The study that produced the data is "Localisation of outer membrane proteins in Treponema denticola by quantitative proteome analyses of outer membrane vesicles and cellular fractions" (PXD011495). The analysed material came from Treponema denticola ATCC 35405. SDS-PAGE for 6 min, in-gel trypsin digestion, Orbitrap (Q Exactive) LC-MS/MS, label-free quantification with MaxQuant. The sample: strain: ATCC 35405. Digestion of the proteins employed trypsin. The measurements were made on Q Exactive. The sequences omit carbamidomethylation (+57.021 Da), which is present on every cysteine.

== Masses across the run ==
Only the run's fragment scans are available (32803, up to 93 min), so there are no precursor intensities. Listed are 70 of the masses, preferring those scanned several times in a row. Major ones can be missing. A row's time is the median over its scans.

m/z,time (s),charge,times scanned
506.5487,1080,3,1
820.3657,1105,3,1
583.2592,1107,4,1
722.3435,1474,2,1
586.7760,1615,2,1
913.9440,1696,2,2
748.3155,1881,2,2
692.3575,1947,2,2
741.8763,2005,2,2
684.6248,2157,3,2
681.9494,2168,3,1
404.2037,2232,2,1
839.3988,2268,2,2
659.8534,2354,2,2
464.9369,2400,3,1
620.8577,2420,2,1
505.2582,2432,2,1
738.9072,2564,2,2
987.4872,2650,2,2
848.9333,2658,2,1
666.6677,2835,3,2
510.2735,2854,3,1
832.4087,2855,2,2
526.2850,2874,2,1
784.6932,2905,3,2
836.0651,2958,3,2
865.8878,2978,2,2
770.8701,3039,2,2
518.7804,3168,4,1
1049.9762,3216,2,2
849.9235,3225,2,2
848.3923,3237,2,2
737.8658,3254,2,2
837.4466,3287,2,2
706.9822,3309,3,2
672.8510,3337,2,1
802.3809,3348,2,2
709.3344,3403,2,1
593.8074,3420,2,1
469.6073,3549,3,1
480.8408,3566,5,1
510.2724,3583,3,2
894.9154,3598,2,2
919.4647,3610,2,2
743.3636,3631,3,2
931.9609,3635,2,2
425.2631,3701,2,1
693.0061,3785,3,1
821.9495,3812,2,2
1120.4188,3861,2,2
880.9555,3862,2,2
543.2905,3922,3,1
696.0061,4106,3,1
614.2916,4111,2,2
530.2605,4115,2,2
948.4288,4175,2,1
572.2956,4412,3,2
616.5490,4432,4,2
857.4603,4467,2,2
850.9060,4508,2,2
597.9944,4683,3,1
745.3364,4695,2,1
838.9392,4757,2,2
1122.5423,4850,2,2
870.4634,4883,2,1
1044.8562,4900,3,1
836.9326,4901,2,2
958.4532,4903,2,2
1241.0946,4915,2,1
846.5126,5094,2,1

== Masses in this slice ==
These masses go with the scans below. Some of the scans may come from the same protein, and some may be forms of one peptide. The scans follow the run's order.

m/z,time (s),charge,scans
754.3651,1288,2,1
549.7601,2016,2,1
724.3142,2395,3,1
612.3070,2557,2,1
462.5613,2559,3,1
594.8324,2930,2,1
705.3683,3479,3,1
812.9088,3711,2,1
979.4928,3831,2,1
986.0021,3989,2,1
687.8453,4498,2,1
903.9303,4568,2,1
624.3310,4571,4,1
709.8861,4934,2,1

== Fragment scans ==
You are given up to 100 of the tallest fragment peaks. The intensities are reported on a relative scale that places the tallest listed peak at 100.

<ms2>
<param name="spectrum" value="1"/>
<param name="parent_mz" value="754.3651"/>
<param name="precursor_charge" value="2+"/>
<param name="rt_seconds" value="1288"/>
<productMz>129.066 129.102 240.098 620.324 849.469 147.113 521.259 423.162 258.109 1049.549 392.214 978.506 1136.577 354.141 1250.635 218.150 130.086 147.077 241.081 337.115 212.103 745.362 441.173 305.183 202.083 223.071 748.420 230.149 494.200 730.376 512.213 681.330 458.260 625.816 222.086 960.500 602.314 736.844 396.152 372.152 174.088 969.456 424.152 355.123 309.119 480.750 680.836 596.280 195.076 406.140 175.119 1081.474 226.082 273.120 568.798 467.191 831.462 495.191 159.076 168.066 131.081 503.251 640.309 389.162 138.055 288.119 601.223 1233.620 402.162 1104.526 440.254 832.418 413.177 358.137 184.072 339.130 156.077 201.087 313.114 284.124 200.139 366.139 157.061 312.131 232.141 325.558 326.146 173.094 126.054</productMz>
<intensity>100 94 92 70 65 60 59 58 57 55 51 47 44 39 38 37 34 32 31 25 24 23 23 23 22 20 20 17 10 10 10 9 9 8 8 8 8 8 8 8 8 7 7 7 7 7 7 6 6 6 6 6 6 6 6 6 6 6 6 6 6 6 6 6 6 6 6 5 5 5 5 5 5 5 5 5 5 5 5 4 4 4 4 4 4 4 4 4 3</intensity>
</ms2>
Marked peaks: 129.102 is y1-18 | 130.086 is y1-17 | 131.081 is int(SA-28) | 147.113 is y1 | 159.076 is int(SA) | 173.094 is int(AE-28) | 174.088 is int(NS-28) | 184.072 is int(NS-18) | 200.139 is y2-18 | 201.087 is int(AE) | 202.083 is int(NS) | 218.150 is y2 | 230.149 is int(TK) | 240.098 is b2-18 | 241.081 is b2-17 | 258.109 is b2 | 273.120 is int(NSA) | 288.119 is int(SAE) | 305.183 is y3 | 354.141 is b3-18 | 355.123 is b3-17 | 372.152 is b3 | 392.214 is y4 | 402.162 is int(NSAE) | 441.173 is b4-18 | 458.260 is int(ETKV) | 480.750 is y9-18(2+) | 503.251 is y5-18 | 512.213 is b5-18 | 521.259 is y5 | 568.798 is y11(2+) | 602.314 is y6-18 | 620.324 is y6 | 625.816 is y12(2+) | 680.836 is y13-18(2+) | 681.330 is y13-17(2+) | 745.362 is prec-18(2+) | 748.420 is y7 | 831.462 is y8-18 | 849.469 is y8 | 960.500 is y9-18 | 969.456 is b9-18 | 978.506 is y9 | 1049.549 is y10 | 1136.577 is y11 | 1250.635 is y12
Suggested sequence: EQNSAETKVESSAK
P(correct): 0.99
Lower-ranked matches: none
Protein: Lipoprotein, putative (TDE_0421, Q73QM2)

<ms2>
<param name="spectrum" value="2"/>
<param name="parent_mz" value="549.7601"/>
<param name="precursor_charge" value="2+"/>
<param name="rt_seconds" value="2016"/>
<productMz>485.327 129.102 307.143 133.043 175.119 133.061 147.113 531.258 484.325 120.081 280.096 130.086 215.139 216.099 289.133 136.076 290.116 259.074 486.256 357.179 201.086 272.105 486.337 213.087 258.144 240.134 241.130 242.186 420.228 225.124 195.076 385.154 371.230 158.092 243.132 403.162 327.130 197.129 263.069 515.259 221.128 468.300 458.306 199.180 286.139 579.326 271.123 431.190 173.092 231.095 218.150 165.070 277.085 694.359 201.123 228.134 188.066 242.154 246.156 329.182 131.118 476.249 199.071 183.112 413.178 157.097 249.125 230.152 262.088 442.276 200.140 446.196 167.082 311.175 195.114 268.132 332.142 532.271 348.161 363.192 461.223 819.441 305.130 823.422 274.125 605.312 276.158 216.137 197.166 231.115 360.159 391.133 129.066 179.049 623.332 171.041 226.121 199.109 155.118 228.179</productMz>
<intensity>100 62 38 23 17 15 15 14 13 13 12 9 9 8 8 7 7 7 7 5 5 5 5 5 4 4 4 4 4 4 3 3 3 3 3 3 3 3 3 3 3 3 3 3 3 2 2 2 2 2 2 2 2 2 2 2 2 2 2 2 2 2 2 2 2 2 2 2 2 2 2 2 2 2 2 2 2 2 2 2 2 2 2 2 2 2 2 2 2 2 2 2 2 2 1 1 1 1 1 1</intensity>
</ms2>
Marked peaks: -
Suggested sequence: unidentified

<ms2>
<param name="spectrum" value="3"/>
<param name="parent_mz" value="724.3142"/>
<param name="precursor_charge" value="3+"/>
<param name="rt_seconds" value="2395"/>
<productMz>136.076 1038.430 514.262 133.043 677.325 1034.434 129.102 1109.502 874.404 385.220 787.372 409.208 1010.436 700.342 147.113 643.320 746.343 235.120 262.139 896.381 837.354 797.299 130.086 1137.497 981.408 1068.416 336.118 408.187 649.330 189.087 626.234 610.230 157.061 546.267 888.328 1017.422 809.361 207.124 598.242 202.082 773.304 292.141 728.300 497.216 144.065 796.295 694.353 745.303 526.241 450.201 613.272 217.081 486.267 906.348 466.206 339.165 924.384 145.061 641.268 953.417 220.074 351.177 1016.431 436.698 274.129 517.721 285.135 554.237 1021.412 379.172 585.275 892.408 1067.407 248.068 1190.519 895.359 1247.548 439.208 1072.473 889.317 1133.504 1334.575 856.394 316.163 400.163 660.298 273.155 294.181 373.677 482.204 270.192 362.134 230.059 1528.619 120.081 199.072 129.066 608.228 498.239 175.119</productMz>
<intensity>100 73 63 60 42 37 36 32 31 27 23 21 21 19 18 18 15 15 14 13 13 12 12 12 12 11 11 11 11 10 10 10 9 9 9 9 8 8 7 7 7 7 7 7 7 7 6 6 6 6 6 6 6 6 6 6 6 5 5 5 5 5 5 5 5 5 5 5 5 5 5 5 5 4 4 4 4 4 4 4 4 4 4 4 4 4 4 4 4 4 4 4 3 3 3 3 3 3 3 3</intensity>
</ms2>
Marked peaks: 120.081 is Imm-F | 129.102 is y1-18 | 130.086 is y1-17 | 133.043 is Imm-C(cam) | 136.076 is Imm-Y | 145.061 is int(SG) | 147.113 is y1 | 202.082 is int(SGG) | 207.124 is int(PH-28) | 220.074 is int(CS-28) | 230.059 is int(CS-18) | 235.120 is int(PH) | 248.068 is int(CS) | 262.139 is y2 | 270.192 is b2 | 285.135 is int(HF) | 292.141 is int(GPH) | 339.165 is b5(2+) | 379.172 is int(SGPH) | 385.220 is b3 | 400.163 is int(HFD) | 409.208 is y3 | 439.208 is int(GPHF) | 482.204 is b8-18(2+) | 486.267 is a4 | 497.216 is int(PHFD) | 514.262 is b4 | 517.721 is y9(2+) | 546.267 is y4 | 643.320 is y5 | 649.330 is a5 | 660.298 is b5-17 | 677.325 is b5 | 700.342 is y6 | 787.372 is y7 | 809.361 is a6 | 837.354 is b6 | 856.394 is y8-18 | 874.404 is y8 | 924.384 is b7 | 953.417 is a8 | 981.408 is b8 | 1010.436 is a9 | 1016.431 is y9-18 | 1021.412 is b9-17 | 1034.434 is y9 | 1038.430 is b9 | 1109.502 is a10 | 1133.504 is y10 | 1137.497 is b10 | 1190.519 is y11 | 1247.548 is y12 | 1334.575 is y13 | 1528.619 is b14
Suggested sequence: RIDEYCSGGVCSSGPHFDK
P(correct): 0.99
Lower-ranked matches: none
Protein: L-lactate dehydrogenase (ldh, P62056)

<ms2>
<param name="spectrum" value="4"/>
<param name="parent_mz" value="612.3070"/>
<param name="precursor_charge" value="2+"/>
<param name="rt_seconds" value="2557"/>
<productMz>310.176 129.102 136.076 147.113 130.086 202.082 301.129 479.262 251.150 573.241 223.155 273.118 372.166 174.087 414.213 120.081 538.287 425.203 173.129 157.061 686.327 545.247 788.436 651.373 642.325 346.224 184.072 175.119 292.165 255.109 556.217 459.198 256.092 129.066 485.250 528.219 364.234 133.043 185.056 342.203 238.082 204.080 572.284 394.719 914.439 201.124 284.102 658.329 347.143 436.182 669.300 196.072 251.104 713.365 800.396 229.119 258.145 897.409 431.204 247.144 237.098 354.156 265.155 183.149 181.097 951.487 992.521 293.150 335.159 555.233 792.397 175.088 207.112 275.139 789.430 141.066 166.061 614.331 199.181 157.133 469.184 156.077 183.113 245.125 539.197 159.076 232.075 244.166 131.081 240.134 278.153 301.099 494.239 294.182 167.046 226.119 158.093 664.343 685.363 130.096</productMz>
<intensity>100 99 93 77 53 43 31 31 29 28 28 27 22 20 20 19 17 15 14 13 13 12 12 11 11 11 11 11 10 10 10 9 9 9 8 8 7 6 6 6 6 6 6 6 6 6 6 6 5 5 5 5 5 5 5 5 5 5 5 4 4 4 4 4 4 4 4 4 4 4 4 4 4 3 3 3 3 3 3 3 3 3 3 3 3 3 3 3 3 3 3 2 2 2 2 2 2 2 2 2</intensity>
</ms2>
Marked peaks: 129.102 is y1-18 | 130.086 is y1-17 | 131.081 is int(SA-28) | 136.076 is Imm-Y | 141.066 is int(SA-18) | 147.113 is y1 | 159.076 is int(SA) | 174.087 is a2 | 184.072 is b2-18 | 185.056 is b2-17 | 201.124 is int(ID-28) | 202.082 is b2 | 223.155 is int(HI-28) | 229.119 is int(ID) | 245.125 is a3 | 251.150 is int(HI) | 255.109 is b3-18 | 256.092 is b3-17 | 273.118 is b3 | 292.165 is y2-18 | 293.150 is y2-17 | 301.129 is int(YH) | 310.176 is y2 | 342.203 is int(IID) | 364.234 is int(HII) | 372.166 is int(AYH) | 394.719 is y6(2+) | 414.213 is int(YHI) | 425.203 is y3 | 436.182 is b4 | 459.198 is int(SAYH) | 479.262 is int(HIID) | 485.250 is int(AYHI) | 538.287 is y4 | 545.247 is a5 | 555.233 is b5-18 | 556.217 is b5-17 | 573.241 is b5 | 651.373 is y5 | 658.329 is a6 | 669.300 is b6-17 | 686.327 is b6 | 788.436 is y6 | 897.409 is b8-17 | 914.439 is b8 | 951.487 is y7
Suggested sequence: NSAYHIIDYK
P(correct): 0.99
Lower-ranked matches: none
Protein: L-lactate dehydrogenase (ldh, P62056)

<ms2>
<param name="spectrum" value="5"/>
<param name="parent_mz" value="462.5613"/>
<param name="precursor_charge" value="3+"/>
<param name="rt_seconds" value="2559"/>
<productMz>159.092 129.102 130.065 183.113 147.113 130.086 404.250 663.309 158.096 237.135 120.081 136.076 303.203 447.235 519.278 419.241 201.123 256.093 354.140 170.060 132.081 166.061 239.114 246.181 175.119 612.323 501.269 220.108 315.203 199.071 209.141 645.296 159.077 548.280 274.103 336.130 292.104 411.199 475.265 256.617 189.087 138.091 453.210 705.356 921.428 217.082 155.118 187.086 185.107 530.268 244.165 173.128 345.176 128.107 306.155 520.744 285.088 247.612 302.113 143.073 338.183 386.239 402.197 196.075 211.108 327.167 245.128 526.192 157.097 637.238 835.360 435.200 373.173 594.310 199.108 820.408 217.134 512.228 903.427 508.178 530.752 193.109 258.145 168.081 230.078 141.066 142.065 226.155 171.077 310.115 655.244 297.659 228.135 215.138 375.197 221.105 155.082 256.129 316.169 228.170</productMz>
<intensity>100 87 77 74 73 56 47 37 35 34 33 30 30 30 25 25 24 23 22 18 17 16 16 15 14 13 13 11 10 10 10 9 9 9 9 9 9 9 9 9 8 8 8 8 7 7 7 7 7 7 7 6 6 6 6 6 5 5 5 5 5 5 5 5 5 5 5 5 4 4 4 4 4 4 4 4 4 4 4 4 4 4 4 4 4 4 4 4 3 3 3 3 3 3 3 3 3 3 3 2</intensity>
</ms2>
Marked peaks: 129.102 is y1-18 | 130.086 is y1-17 | 147.113 is y1 | 159.092 is Imm-W | 201.123 is a2 | 211.108 is b2-18 | 228.170 is y2-18 | 246.181 is y2 | 256.093 is int(DTG-18) | 258.145 is int(TGV) | 274.103 is int(DTG) | 303.203 is y3 | 336.130 is int(HTD-18) | 338.183 is int(VHT) | 354.140 is int(HTD) | 373.173 is int(DTGV) | 386.239 is y4-18 | 404.250 is y4 | 447.235 is b4-18 | 453.210 is int(VHTD) | 501.269 is y5-18 | 519.278 is y5 | 520.744 is y9-18(2+) | 548.280 is b5-18 | 663.309 is b6-18 | 705.356 is y6 | 903.427 is y8-18 | 921.428 is y8
Suggested sequence: EVVHTDWDTGVK
P(correct): 0.99
Lower-ranked matches: none
Protein: Lipoprotein, putative (TDE_0421, Q73QM2)

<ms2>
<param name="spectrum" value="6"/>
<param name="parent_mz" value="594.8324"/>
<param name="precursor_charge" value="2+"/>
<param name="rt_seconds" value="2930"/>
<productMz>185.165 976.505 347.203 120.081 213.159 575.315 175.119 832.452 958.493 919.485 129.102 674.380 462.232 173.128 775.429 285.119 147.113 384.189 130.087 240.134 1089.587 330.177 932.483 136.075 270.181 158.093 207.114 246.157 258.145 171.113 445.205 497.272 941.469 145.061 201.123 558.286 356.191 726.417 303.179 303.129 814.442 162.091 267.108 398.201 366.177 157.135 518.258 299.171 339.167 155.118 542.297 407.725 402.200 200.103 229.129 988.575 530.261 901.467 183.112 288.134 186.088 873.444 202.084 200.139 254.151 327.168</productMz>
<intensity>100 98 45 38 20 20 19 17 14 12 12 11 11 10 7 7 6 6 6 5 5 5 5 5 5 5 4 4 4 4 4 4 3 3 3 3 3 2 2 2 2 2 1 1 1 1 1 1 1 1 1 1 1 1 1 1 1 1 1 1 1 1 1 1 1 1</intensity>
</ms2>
Marked peaks: 145.061 is int(GS) | 158.093 is y1-17 | 171.113 is int(IG) | 173.128 is int(TV-28) | 175.119 is y1 | 183.112 is int(TV-18) | 185.165 is a2 | 201.123 is int(TV) | 202.084 is int(GSG) | 213.159 is b2 | 229.129 is y2-17 | 240.134 is int(IGS-18) | 246.157 is y2 | 258.145 is int(IGS) | 270.181 is b3 | 303.129 is int(GSGT) | 330.177 is y3-17 | 347.203 is y3 | 407.725 is y8-18(2+) | 445.205 is y4-17 | 462.232 is y4 | 497.272 is b6-18 | 558.286 is y5-17 | 575.315 is y5 | 674.380 is y6 | 775.429 is y7 | 814.442 is y8-18 | 832.452 is y8 | 901.467 is y9-18 | 919.485 is y9 | 958.493 is y10-18 | 976.505 is y10 | 1089.587 is y11
Suggested sequence: VIGSGTVLDTAR
P(correct): 0.99
Lower-ranked matches: none
Protein: L-lactate dehydrogenase (ldh, P62056)

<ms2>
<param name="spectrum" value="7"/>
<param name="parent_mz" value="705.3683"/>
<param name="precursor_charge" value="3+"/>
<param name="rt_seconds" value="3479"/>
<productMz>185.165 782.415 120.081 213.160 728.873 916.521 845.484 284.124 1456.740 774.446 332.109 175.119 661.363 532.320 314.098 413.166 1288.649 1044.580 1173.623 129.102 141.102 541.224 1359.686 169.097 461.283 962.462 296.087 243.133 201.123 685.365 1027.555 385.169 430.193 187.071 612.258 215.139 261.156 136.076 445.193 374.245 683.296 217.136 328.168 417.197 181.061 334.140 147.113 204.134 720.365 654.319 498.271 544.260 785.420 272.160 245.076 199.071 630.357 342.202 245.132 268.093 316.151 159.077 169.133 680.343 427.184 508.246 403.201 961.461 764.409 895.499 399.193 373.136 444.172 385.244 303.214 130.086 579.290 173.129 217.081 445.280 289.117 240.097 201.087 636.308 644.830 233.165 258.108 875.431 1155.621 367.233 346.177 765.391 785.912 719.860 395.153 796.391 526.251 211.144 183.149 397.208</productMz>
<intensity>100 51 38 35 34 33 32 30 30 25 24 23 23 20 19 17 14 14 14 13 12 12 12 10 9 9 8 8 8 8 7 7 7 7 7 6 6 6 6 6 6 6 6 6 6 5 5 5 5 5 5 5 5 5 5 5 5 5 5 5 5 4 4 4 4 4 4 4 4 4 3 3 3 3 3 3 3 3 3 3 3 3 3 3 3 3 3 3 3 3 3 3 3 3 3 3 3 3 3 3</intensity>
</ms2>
Marked peaks: 141.102 is int(PA-28) | 159.077 is int(AS) | 169.097 is int(PA) | 175.119 is y1 | 183.149 is int(LP-28) | 185.165 is a2 | 187.071 is int(AD) | 199.071 is int(ES-18) | 201.087 is int(EA) | 211.144 is int(LP) | 213.160 is b2 | 215.139 is int(IE-28) | 217.081 is int(ES) | 240.097 is int(EQ-18) | 243.133 is int(IE) | 245.076 is int(DE) | 258.108 is int(EQ) | 284.124 is int(PAD) | 303.214 is y2 | 314.098 is int(ESD-18) | 316.151 is int(SDL) | 332.109 is int(ESD) | 342.202 is b3 | 373.136 is int(DEQ) | 397.208 is int(DLPA) | 413.166 is int(PADE) | 444.172 is int(ADEQ) | 445.193 is int(IESD) | 461.283 is y4 | 526.251 is b5-18 | 532.320 is y5 | 541.224 is int(PADEQ) | 544.260 is b5 | 612.258 is int(PADEQA) | 644.830 is y12(2+) | 661.363 is y6 | 680.343 is y13(2+) | 720.365 is y14-17(2+) | 728.873 is y14(2+) | 774.446 is y7 | 785.420 is y15(2+) | 845.484 is y8 | 916.521 is y9 | 1027.555 is y10-17 | 1044.580 is y10 | 1155.621 is y11-18 | 1173.623 is y11 | 1288.649 is y12 | 1359.686 is y13 | 1456.740 is y14
Suggested sequence: VIESDLPADEQAALEASAKR as its M+1 isotope
P(correct): 0.99
Lower-ranked matches: none
Protein: L-lactate dehydrogenase (ldh, P62056)

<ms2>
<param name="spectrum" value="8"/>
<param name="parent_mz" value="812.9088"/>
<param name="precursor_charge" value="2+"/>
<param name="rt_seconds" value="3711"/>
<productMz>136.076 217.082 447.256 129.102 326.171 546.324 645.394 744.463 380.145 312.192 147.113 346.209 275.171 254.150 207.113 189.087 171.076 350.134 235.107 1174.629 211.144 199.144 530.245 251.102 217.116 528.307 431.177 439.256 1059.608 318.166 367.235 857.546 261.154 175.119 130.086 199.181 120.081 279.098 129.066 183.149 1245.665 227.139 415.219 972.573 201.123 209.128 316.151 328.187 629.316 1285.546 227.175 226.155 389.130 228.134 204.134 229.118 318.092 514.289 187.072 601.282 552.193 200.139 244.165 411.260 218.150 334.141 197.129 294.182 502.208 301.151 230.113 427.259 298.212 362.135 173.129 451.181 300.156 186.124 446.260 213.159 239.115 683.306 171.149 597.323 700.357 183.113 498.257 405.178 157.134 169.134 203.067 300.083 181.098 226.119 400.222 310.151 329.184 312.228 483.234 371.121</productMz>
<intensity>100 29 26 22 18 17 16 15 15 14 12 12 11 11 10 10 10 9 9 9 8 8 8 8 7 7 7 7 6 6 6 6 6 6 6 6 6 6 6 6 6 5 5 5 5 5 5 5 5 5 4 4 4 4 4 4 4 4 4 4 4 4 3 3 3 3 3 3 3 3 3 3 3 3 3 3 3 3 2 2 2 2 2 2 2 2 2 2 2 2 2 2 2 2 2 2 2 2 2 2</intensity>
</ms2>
Marked peaks: 129.066 is int(AG) | 129.102 is y1-18 | 130.086 is y1-17 | 136.076 is Imm-Y | 147.113 is y1 | 171.149 is int(VV-28) | 187.072 is int(AD) | 189.087 is a2 | 199.144 is int(VV) | 200.139 is y2-18 | 201.123 is y2-17 | 203.067 is int(DS) | 207.113 is int(YA-28) | 213.159 is int(IV) | 217.082 is b2 | 218.150 is y2 | 229.118 is int(DI) | 230.113 is int(TAG) | 235.107 is int(YA) | 251.102 is int(DY-28) | 275.171 is y3 | 279.098 is int(DY) | 298.212 is int(VVV) | 300.083 is int(DSD-18) | 301.151 is int(TAGA) | 312.228 is int(IVV) | 316.151 is int(SDI) | 318.092 is int(DSD) | 328.187 is int(DIV) | 329.184 is y4-17 | 346.209 is y4 | 350.134 is int(DYA) | 362.135 is b3-18 | 380.145 is b3 | 389.130 is int(ADSD) | 415.219 is int(SDIV) | 431.177 is int(DSDI) | 447.256 is y5 | 451.181 is b4 | 546.324 is y6 | 645.394 is y7 | 744.463 is y8 | 857.546 is y9 | 972.573 is y10 | 1059.608 is y11 | 1174.629 is y12 | 1245.665 is y13
Suggested sequence: TDYADSDIVVVTAGAK
P(correct): 0.99
Lower-ranked matches: none
Protein: L-lactate dehydrogenase (ldh, P62056)

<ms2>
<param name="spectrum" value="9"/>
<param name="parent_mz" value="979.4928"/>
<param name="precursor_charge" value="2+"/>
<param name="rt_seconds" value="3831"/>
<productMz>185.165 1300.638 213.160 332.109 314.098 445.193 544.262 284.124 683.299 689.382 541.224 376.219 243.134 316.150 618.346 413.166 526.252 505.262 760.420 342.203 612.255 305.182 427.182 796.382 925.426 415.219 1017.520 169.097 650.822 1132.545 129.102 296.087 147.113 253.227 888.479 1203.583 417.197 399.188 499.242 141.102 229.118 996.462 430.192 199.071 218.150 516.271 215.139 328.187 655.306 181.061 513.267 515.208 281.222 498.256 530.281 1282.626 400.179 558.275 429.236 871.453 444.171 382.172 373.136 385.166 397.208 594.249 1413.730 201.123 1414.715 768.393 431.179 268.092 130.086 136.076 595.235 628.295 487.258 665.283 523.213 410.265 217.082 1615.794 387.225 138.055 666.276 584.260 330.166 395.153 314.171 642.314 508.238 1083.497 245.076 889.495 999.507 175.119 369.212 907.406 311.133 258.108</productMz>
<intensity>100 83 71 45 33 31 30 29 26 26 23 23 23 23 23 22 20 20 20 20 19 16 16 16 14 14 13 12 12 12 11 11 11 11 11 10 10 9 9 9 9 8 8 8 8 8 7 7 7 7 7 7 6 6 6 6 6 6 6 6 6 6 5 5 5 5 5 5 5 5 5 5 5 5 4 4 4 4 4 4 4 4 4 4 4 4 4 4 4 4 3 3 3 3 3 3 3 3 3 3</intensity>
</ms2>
Marked peaks: 129.102 is y1-18 | 130.086 is y1-17 | 141.102 is int(PA-28) | 147.113 is y1 | 169.097 is int(PA) | 185.165 is a2 | 199.071 is int(ES-18) | 201.123 is y2-17 | 213.160 is b2 | 215.139 is int(IE-28) | 217.082 is int(ES) | 218.150 is y2 | 229.118 is int(DL) | 243.134 is int(IE) | 245.076 is int(DE) | 258.108 is int(EQ) | 284.124 is int(PAD) | 305.182 is y3 | 314.098 is int(ESD-18) | 314.171 is int(ALE) | 316.150 is int(SDL) | 330.166 is int(IES) | 332.109 is int(ESD) | 342.203 is b3 | 373.136 is int(DEQ) | 376.219 is y4 | 397.208 is int(DLPA) | 413.166 is int(PADE) | 429.236 is b4 | 444.171 is int(ADEQ) | 445.193 is int(IESD) | 505.262 is y5 | 526.252 is b5-18 | 541.224 is int(PADEQ) | 544.262 is b5 | 618.346 is y6 | 642.314 is y13-17(2+) | 650.822 is y13(2+) | 689.382 is y7 | 760.420 is y8 | 871.453 is y9-17 | 888.479 is y9 | 999.507 is y10-18 | 1017.520 is y10 | 1132.545 is y11 | 1203.583 is y12 | 1282.626 is y13-18 | 1300.638 is y13 | 1413.730 is y14 | 1615.794 is y16
Suggested sequence: VIESDLPADEQAALEASAK as its M+1 isotope
P(correct): 0.99
Lower-ranked matches: none
Protein: L-lactate dehydrogenase (ldh, P62056)

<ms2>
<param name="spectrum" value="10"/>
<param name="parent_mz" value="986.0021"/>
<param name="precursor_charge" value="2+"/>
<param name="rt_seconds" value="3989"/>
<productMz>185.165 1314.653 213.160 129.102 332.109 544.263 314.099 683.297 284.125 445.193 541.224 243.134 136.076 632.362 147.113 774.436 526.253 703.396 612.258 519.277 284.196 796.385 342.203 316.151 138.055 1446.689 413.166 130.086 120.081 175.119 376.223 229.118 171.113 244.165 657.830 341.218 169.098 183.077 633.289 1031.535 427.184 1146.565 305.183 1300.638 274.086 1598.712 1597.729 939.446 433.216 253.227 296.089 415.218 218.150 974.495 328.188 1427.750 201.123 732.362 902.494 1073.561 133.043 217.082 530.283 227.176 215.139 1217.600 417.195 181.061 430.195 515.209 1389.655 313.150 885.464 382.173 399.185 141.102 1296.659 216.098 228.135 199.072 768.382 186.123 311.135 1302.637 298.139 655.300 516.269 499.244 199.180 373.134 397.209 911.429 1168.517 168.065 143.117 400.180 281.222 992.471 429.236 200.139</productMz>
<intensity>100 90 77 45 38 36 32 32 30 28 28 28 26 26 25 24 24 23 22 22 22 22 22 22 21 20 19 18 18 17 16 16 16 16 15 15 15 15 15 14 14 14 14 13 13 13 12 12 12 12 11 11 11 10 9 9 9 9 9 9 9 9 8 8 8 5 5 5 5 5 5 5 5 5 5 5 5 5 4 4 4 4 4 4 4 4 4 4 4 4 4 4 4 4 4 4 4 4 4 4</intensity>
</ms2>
Marked peaks: 129.102 is y1-18 | 130.086 is y1-17 | 141.102 is int(PA-28) | 147.113 is y1 | 169.098 is int(PA) | 185.165 is a2 | 199.072 is int(ES-18) | 200.139 is y2-18 | 201.123 is y2-17 | 213.160 is b2 | 215.139 is int(IE-28) | 217.082 is int(ES) | 218.150 is y2 | 229.118 is int(DL) | 243.134 is int(IE) | 284.125 is int(PAD) | 298.139 is int(SDL-18) | 305.183 is y3 | 314.099 is int(ESD-18) | 316.151 is int(SDL) | 328.188 is int(ALE(+14.02)) | 332.109 is int(ESD) | 342.203 is b3 | 373.134 is int(DEQ) | 376.223 is y4 | 397.209 is int(DLPA) | 400.180 is int(EQAA) | 413.166 is int(PADE) | 415.218 is int(LE(+14.02)AS) | 429.236 is b4 | 445.193 is int(IESD) | 516.269 is y10(2+) | 519.277 is y5 | 526.253 is b5-18 | 541.224 is int(PADEQ) | 544.263 is b5 | 632.362 is y6 | 657.830 is y13(2+) | 703.396 is y7 | 774.436 is y8 | 885.464 is y9-17 | 902.494 is y9 | 1031.535 is y10 | 1146.565 is y11 | 1217.600 is y12 | 1314.653 is y13 | 1427.750 is y14
Suggested sequence: VIESDLPADEQAALE(+14.02)ASAK
P(correct): 0.90
Lower-ranked matches: none
Protein: L-lactate dehydrogenase (ldh, P62056)

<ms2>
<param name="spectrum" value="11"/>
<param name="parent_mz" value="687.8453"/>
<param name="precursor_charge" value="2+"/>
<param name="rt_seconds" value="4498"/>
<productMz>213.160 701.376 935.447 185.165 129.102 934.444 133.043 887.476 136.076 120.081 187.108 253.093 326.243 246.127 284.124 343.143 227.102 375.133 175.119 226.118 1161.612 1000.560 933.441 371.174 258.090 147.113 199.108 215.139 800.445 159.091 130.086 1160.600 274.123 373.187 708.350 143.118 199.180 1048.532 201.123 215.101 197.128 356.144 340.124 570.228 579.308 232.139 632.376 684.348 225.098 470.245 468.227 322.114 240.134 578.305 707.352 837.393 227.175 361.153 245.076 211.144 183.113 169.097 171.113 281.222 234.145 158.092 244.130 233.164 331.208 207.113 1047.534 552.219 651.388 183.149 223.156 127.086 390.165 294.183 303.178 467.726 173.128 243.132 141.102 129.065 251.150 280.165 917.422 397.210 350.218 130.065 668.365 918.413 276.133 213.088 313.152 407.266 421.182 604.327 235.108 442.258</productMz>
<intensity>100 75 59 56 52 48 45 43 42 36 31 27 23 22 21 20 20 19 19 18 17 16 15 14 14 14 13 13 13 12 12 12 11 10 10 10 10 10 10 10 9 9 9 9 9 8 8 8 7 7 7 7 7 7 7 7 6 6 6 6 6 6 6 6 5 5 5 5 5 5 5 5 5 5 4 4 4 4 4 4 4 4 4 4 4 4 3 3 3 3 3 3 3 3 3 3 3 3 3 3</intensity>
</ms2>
Marked peaks: 133.043 is Imm-C(cam) | 158.092 is y1-17 | 175.119 is y1 | 187.108 is a2 | 215.101 is b2 | 232.139 is y2 | 331.208 is y3 | 375.133 is b3 | 604.327 is y5 | 684.348 is y6-17 | 701.376 is y6 | 800.445 is y7 | 887.476 is y8 | 1000.560 is y9 | 1160.600 is y10 | 1161.612 is y10 13C
Suggested sequence: DVCLSVPCIVGR
P(correct): 0.99
Lower-ranked matches: none
Protein: L-lactate dehydrogenase (ldh, P62056)

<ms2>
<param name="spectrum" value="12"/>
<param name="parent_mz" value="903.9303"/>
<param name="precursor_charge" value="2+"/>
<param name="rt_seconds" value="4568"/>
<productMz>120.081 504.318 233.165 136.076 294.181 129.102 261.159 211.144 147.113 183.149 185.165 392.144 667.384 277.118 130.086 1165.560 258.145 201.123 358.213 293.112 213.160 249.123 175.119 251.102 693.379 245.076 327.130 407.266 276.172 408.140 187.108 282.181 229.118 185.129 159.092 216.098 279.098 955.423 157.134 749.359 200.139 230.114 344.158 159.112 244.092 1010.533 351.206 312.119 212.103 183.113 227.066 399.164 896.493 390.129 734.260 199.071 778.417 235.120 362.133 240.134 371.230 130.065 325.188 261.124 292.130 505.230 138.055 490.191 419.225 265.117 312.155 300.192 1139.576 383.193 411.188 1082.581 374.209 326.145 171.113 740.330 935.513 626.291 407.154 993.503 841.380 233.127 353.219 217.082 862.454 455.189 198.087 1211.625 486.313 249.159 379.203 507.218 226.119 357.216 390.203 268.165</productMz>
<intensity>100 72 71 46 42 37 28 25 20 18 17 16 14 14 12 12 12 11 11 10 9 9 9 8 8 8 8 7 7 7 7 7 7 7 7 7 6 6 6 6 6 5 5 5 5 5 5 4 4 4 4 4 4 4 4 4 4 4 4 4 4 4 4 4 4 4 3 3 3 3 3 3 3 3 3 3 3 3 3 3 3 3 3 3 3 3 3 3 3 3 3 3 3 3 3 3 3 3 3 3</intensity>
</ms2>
Marked peaks: 120.081 is Imm-F | 129.102 is y1-18 | 130.086 is y1-17 | 136.076 is Imm-Y | 147.113 is y1 | 183.149 is int(PL-28) | 198.087 is int(NT-18) | 211.144 is int(PL) | 212.103 is int(TQ-18) | 216.098 is int(NT) | 217.082 is int(ED-28) | 227.066 is int(ED-18) | 230.114 is int(TQ) | 233.127 is int(YP-28) | 233.165 is a2 | 244.092 is int(EN) | 245.076 is int(ED) | 249.123 is int(FE-28) | 251.102 is int(DY-28) | 261.124 is int(YP) | 261.159 is b2 | 265.117 is int(YE-28) | 276.172 is y2-18 | 277.118 is int(FE) | 279.098 is int(DY) | 292.130 is int(QY) | 293.112 is int(YE) | 294.181 is y2 | 326.145 is int(NTQ-18) | 344.158 is int(NTQ) | 358.213 is int(PLF) | 374.209 is int(YPL) | 390.129 is int(EDY-18) | 390.203 is b3 | 392.144 is int(FED) | 407.154 is int(YEN) | 407.266 is y3 | 408.140 is int(EDY) | 504.318 is y4 | 505.230 is b4 | 507.218 is int(NTQY) | 667.384 is y5 | 778.417 is y6-17 | 896.493 is y7 | 993.503 is y8-17 | 1010.533 is y8 | 1139.576 is y9
Suggested sequence: LFEDYENTQYPLFK
P(correct): 0.99
Lower-ranked matches: none
Protein: Lipoprotein, putative (TDE_0421, Q73QM2)

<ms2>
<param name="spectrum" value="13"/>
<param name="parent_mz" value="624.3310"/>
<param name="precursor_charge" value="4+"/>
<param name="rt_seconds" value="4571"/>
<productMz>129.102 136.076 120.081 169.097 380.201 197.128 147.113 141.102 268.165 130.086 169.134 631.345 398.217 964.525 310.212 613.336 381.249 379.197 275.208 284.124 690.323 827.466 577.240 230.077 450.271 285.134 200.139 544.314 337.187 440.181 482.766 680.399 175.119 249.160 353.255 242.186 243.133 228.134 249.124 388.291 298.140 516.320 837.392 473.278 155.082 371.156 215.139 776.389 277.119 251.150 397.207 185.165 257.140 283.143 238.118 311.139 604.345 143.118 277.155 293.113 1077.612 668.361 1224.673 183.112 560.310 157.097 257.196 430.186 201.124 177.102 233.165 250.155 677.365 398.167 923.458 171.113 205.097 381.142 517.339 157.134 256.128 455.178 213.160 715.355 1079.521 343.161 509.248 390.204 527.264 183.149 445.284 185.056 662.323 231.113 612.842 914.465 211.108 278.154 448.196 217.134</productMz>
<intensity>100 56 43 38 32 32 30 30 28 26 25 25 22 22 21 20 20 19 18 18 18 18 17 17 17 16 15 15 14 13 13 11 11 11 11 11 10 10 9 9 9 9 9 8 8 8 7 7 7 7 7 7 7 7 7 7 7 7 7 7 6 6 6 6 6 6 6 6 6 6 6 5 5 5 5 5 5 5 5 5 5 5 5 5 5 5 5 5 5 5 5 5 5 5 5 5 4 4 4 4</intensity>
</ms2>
Marked peaks: 120.081 is Imm-F | 129.102 is y1-18 | 130.086 is y1-17 | 136.076 is Imm-Y | 141.102 is a2 | 147.113 is y1 | 169.097 is b2 | 238.118 is int(SPA-18) | 250.155 is b3-18 | 256.128 is int(SPA) | 257.196 is y2-18 | 268.165 is b3 | 275.208 is y2 | 284.124 is int(PAD) | 310.212 is int(PVL) | 343.161 is int(DNL) | 353.255 is a4 | 371.156 is int(SPAD) | 381.249 is b4 | 388.291 is y3 | 390.204 is int(LEF) | 398.167 is int(PADN) | 398.217 is int(FIH) | 440.181 is int(FYE) | 448.196 is int(HFY) | 473.278 is int(PVLY) | 482.766 is y7(2+) | 516.320 is a5 | 517.339 is y4 | 527.264 is int(EFIH) | 544.314 is b5 | 560.310 is int(PVLYS) | 577.240 is int(HFYE) | 612.842 is y9(2+) | 613.336 is b6-18 | 631.345 is b6 | 668.361 is y10-18(2+) | 677.365 is y10(2+) | 680.399 is y5 | 827.466 is y6 | 914.465 is b9 | 964.525 is y7 | 1077.612 is y8 | 1224.673 is y9
Suggested sequence: APVLYSPADNLEFIHFYEIKK
P(correct): 0.99
Lower-ranked matches: none
Protein: Lipoprotein, putative (TDE_0421, Q73QM2)

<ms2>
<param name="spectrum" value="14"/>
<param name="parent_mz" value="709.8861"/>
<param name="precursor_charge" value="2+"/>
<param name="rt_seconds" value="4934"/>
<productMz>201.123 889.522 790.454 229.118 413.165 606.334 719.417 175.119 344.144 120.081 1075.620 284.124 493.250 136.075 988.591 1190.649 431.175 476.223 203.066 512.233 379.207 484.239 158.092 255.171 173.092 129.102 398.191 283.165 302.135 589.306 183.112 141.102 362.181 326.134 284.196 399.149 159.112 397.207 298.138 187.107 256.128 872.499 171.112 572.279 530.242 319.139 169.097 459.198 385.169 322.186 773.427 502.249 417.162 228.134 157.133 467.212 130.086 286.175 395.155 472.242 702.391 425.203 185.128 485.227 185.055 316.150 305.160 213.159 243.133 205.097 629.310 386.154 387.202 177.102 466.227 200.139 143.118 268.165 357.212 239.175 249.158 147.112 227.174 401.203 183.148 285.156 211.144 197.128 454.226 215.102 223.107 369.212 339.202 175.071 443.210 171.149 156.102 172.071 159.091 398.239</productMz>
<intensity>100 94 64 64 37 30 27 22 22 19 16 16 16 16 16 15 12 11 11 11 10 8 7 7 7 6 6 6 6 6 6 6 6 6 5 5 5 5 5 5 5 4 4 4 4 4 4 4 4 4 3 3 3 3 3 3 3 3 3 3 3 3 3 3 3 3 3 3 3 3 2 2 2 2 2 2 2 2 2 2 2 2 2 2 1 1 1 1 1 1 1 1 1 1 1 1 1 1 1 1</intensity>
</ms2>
Marked peaks: 120.081 is Imm-F | 143.118 is int(VA-28) | 157.133 is int(AI-28) | 158.092 is y1-17 | 159.112 is int(SV-28) | 169.097 is int(SV-18) | 171.112 is int(VA) | 172.071 is int(NG) | 175.071 is int(DS-28) | 175.119 is y1 | 177.102 is int(GF-28) | 185.055 is int(DS-18) | 185.128 is int(AI) | 187.107 is int(SV) | 200.139 is int(LN-28) | 201.123 is a2 | 203.066 is int(DS) | 205.097 is int(GF) | 227.174 is int(IL) | 228.134 is int(LN) | 229.118 is b2 | 268.165 is int(SVV-18) | 284.124 is int(DSV-18) | 284.196 is int(VAI) | 285.156 is int(LNG) | 286.175 is int(SVV) | 302.135 is int(DSV) | 305.160 is y2-17 | 316.150 is a3 | 319.139 is int(NGF) | 322.186 is y2 | 326.134 is b3-18 | 344.144 is b3 | 357.212 is int(SVVA) | 362.181 is y3-17 | 379.207 is y3 | 398.239 is int(ILNG) | 401.203 is int(DSVV) | 413.165 is b4-18 | 431.175 is b4 | 476.223 is y4-17 | 493.250 is y4 | 502.249 is a5 | 512.233 is b5-18 | 530.242 is b5 | 589.306 is y5-17 | 606.334 is y5 | 629.310 is b6 | 702.391 is y6-17 | 719.417 is y6 | 773.427 is y7-17 | 790.454 is y7 | 872.499 is y8-17 | 889.522 is y8 | 988.591 is y9 | 1075.620 is y10 | 1190.649 is y11
Suggested sequence: DLDSVVAILNGFR
P(correct): 0.99
Lower-ranked matches: none
Protein: Glycosyl transferase, group 2 family protein (TDE_1433, Q73MS4)

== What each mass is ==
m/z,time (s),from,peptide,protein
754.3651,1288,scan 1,EQNSAETKVESSAK,"Lipoprotein, putative (Q73QM2)"
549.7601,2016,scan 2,unlabelled,-
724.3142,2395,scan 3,RIDEYCSGGVCSSGPHFDK,ldh
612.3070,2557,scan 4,NSAYHIIDYK,ldh
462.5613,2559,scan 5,EVVHTDWDTGVK,"Lipoprotein, putative (Q73QM2)"
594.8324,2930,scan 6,VIGSGTVLDTAR,ldh
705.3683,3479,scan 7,VIESDLPADEQAALEASAKR as its M+1 isotope,ldh
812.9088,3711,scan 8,TDYADSDIVVVTAGAK,ldh
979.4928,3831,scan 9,VIESDLPADEQAALEASAK as its M+1 isotope,ldh
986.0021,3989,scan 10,VIESDLPADEQAALE(+14.02)ASAK,ldh
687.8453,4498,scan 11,DVCLSVPCIVGR,ldh
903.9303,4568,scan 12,LFEDYENTQYPLFK,"Lipoprotein, putative (Q73QM2)"
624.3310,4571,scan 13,APVLYSPADNLEFIHFYEIKK,"Lipoprotein, putative (Q73QM2)"
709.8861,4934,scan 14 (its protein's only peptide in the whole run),DLDSVVAILNGFR,"Glycosyl transferase, group 2 family protein (Q73MS4) (rests on one peptide)"

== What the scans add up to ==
- Scans 1, 5, 12 and 13: 4 peptides of Lipoprotein, putative (TDE_0421, Q73QM2). These scans cover residues 27-40, 113-133 and 211-236 of its 428 residues.
- Scans 3, 4, 6, 7, 8, 9, 10 and 11: 7 peptides of L-lactate dehydrogenase (ldh, P62056). These scans cover residues 68-83, 142-153, 194-212, 221-230, 270-281 and 287-306 of its 315 residues.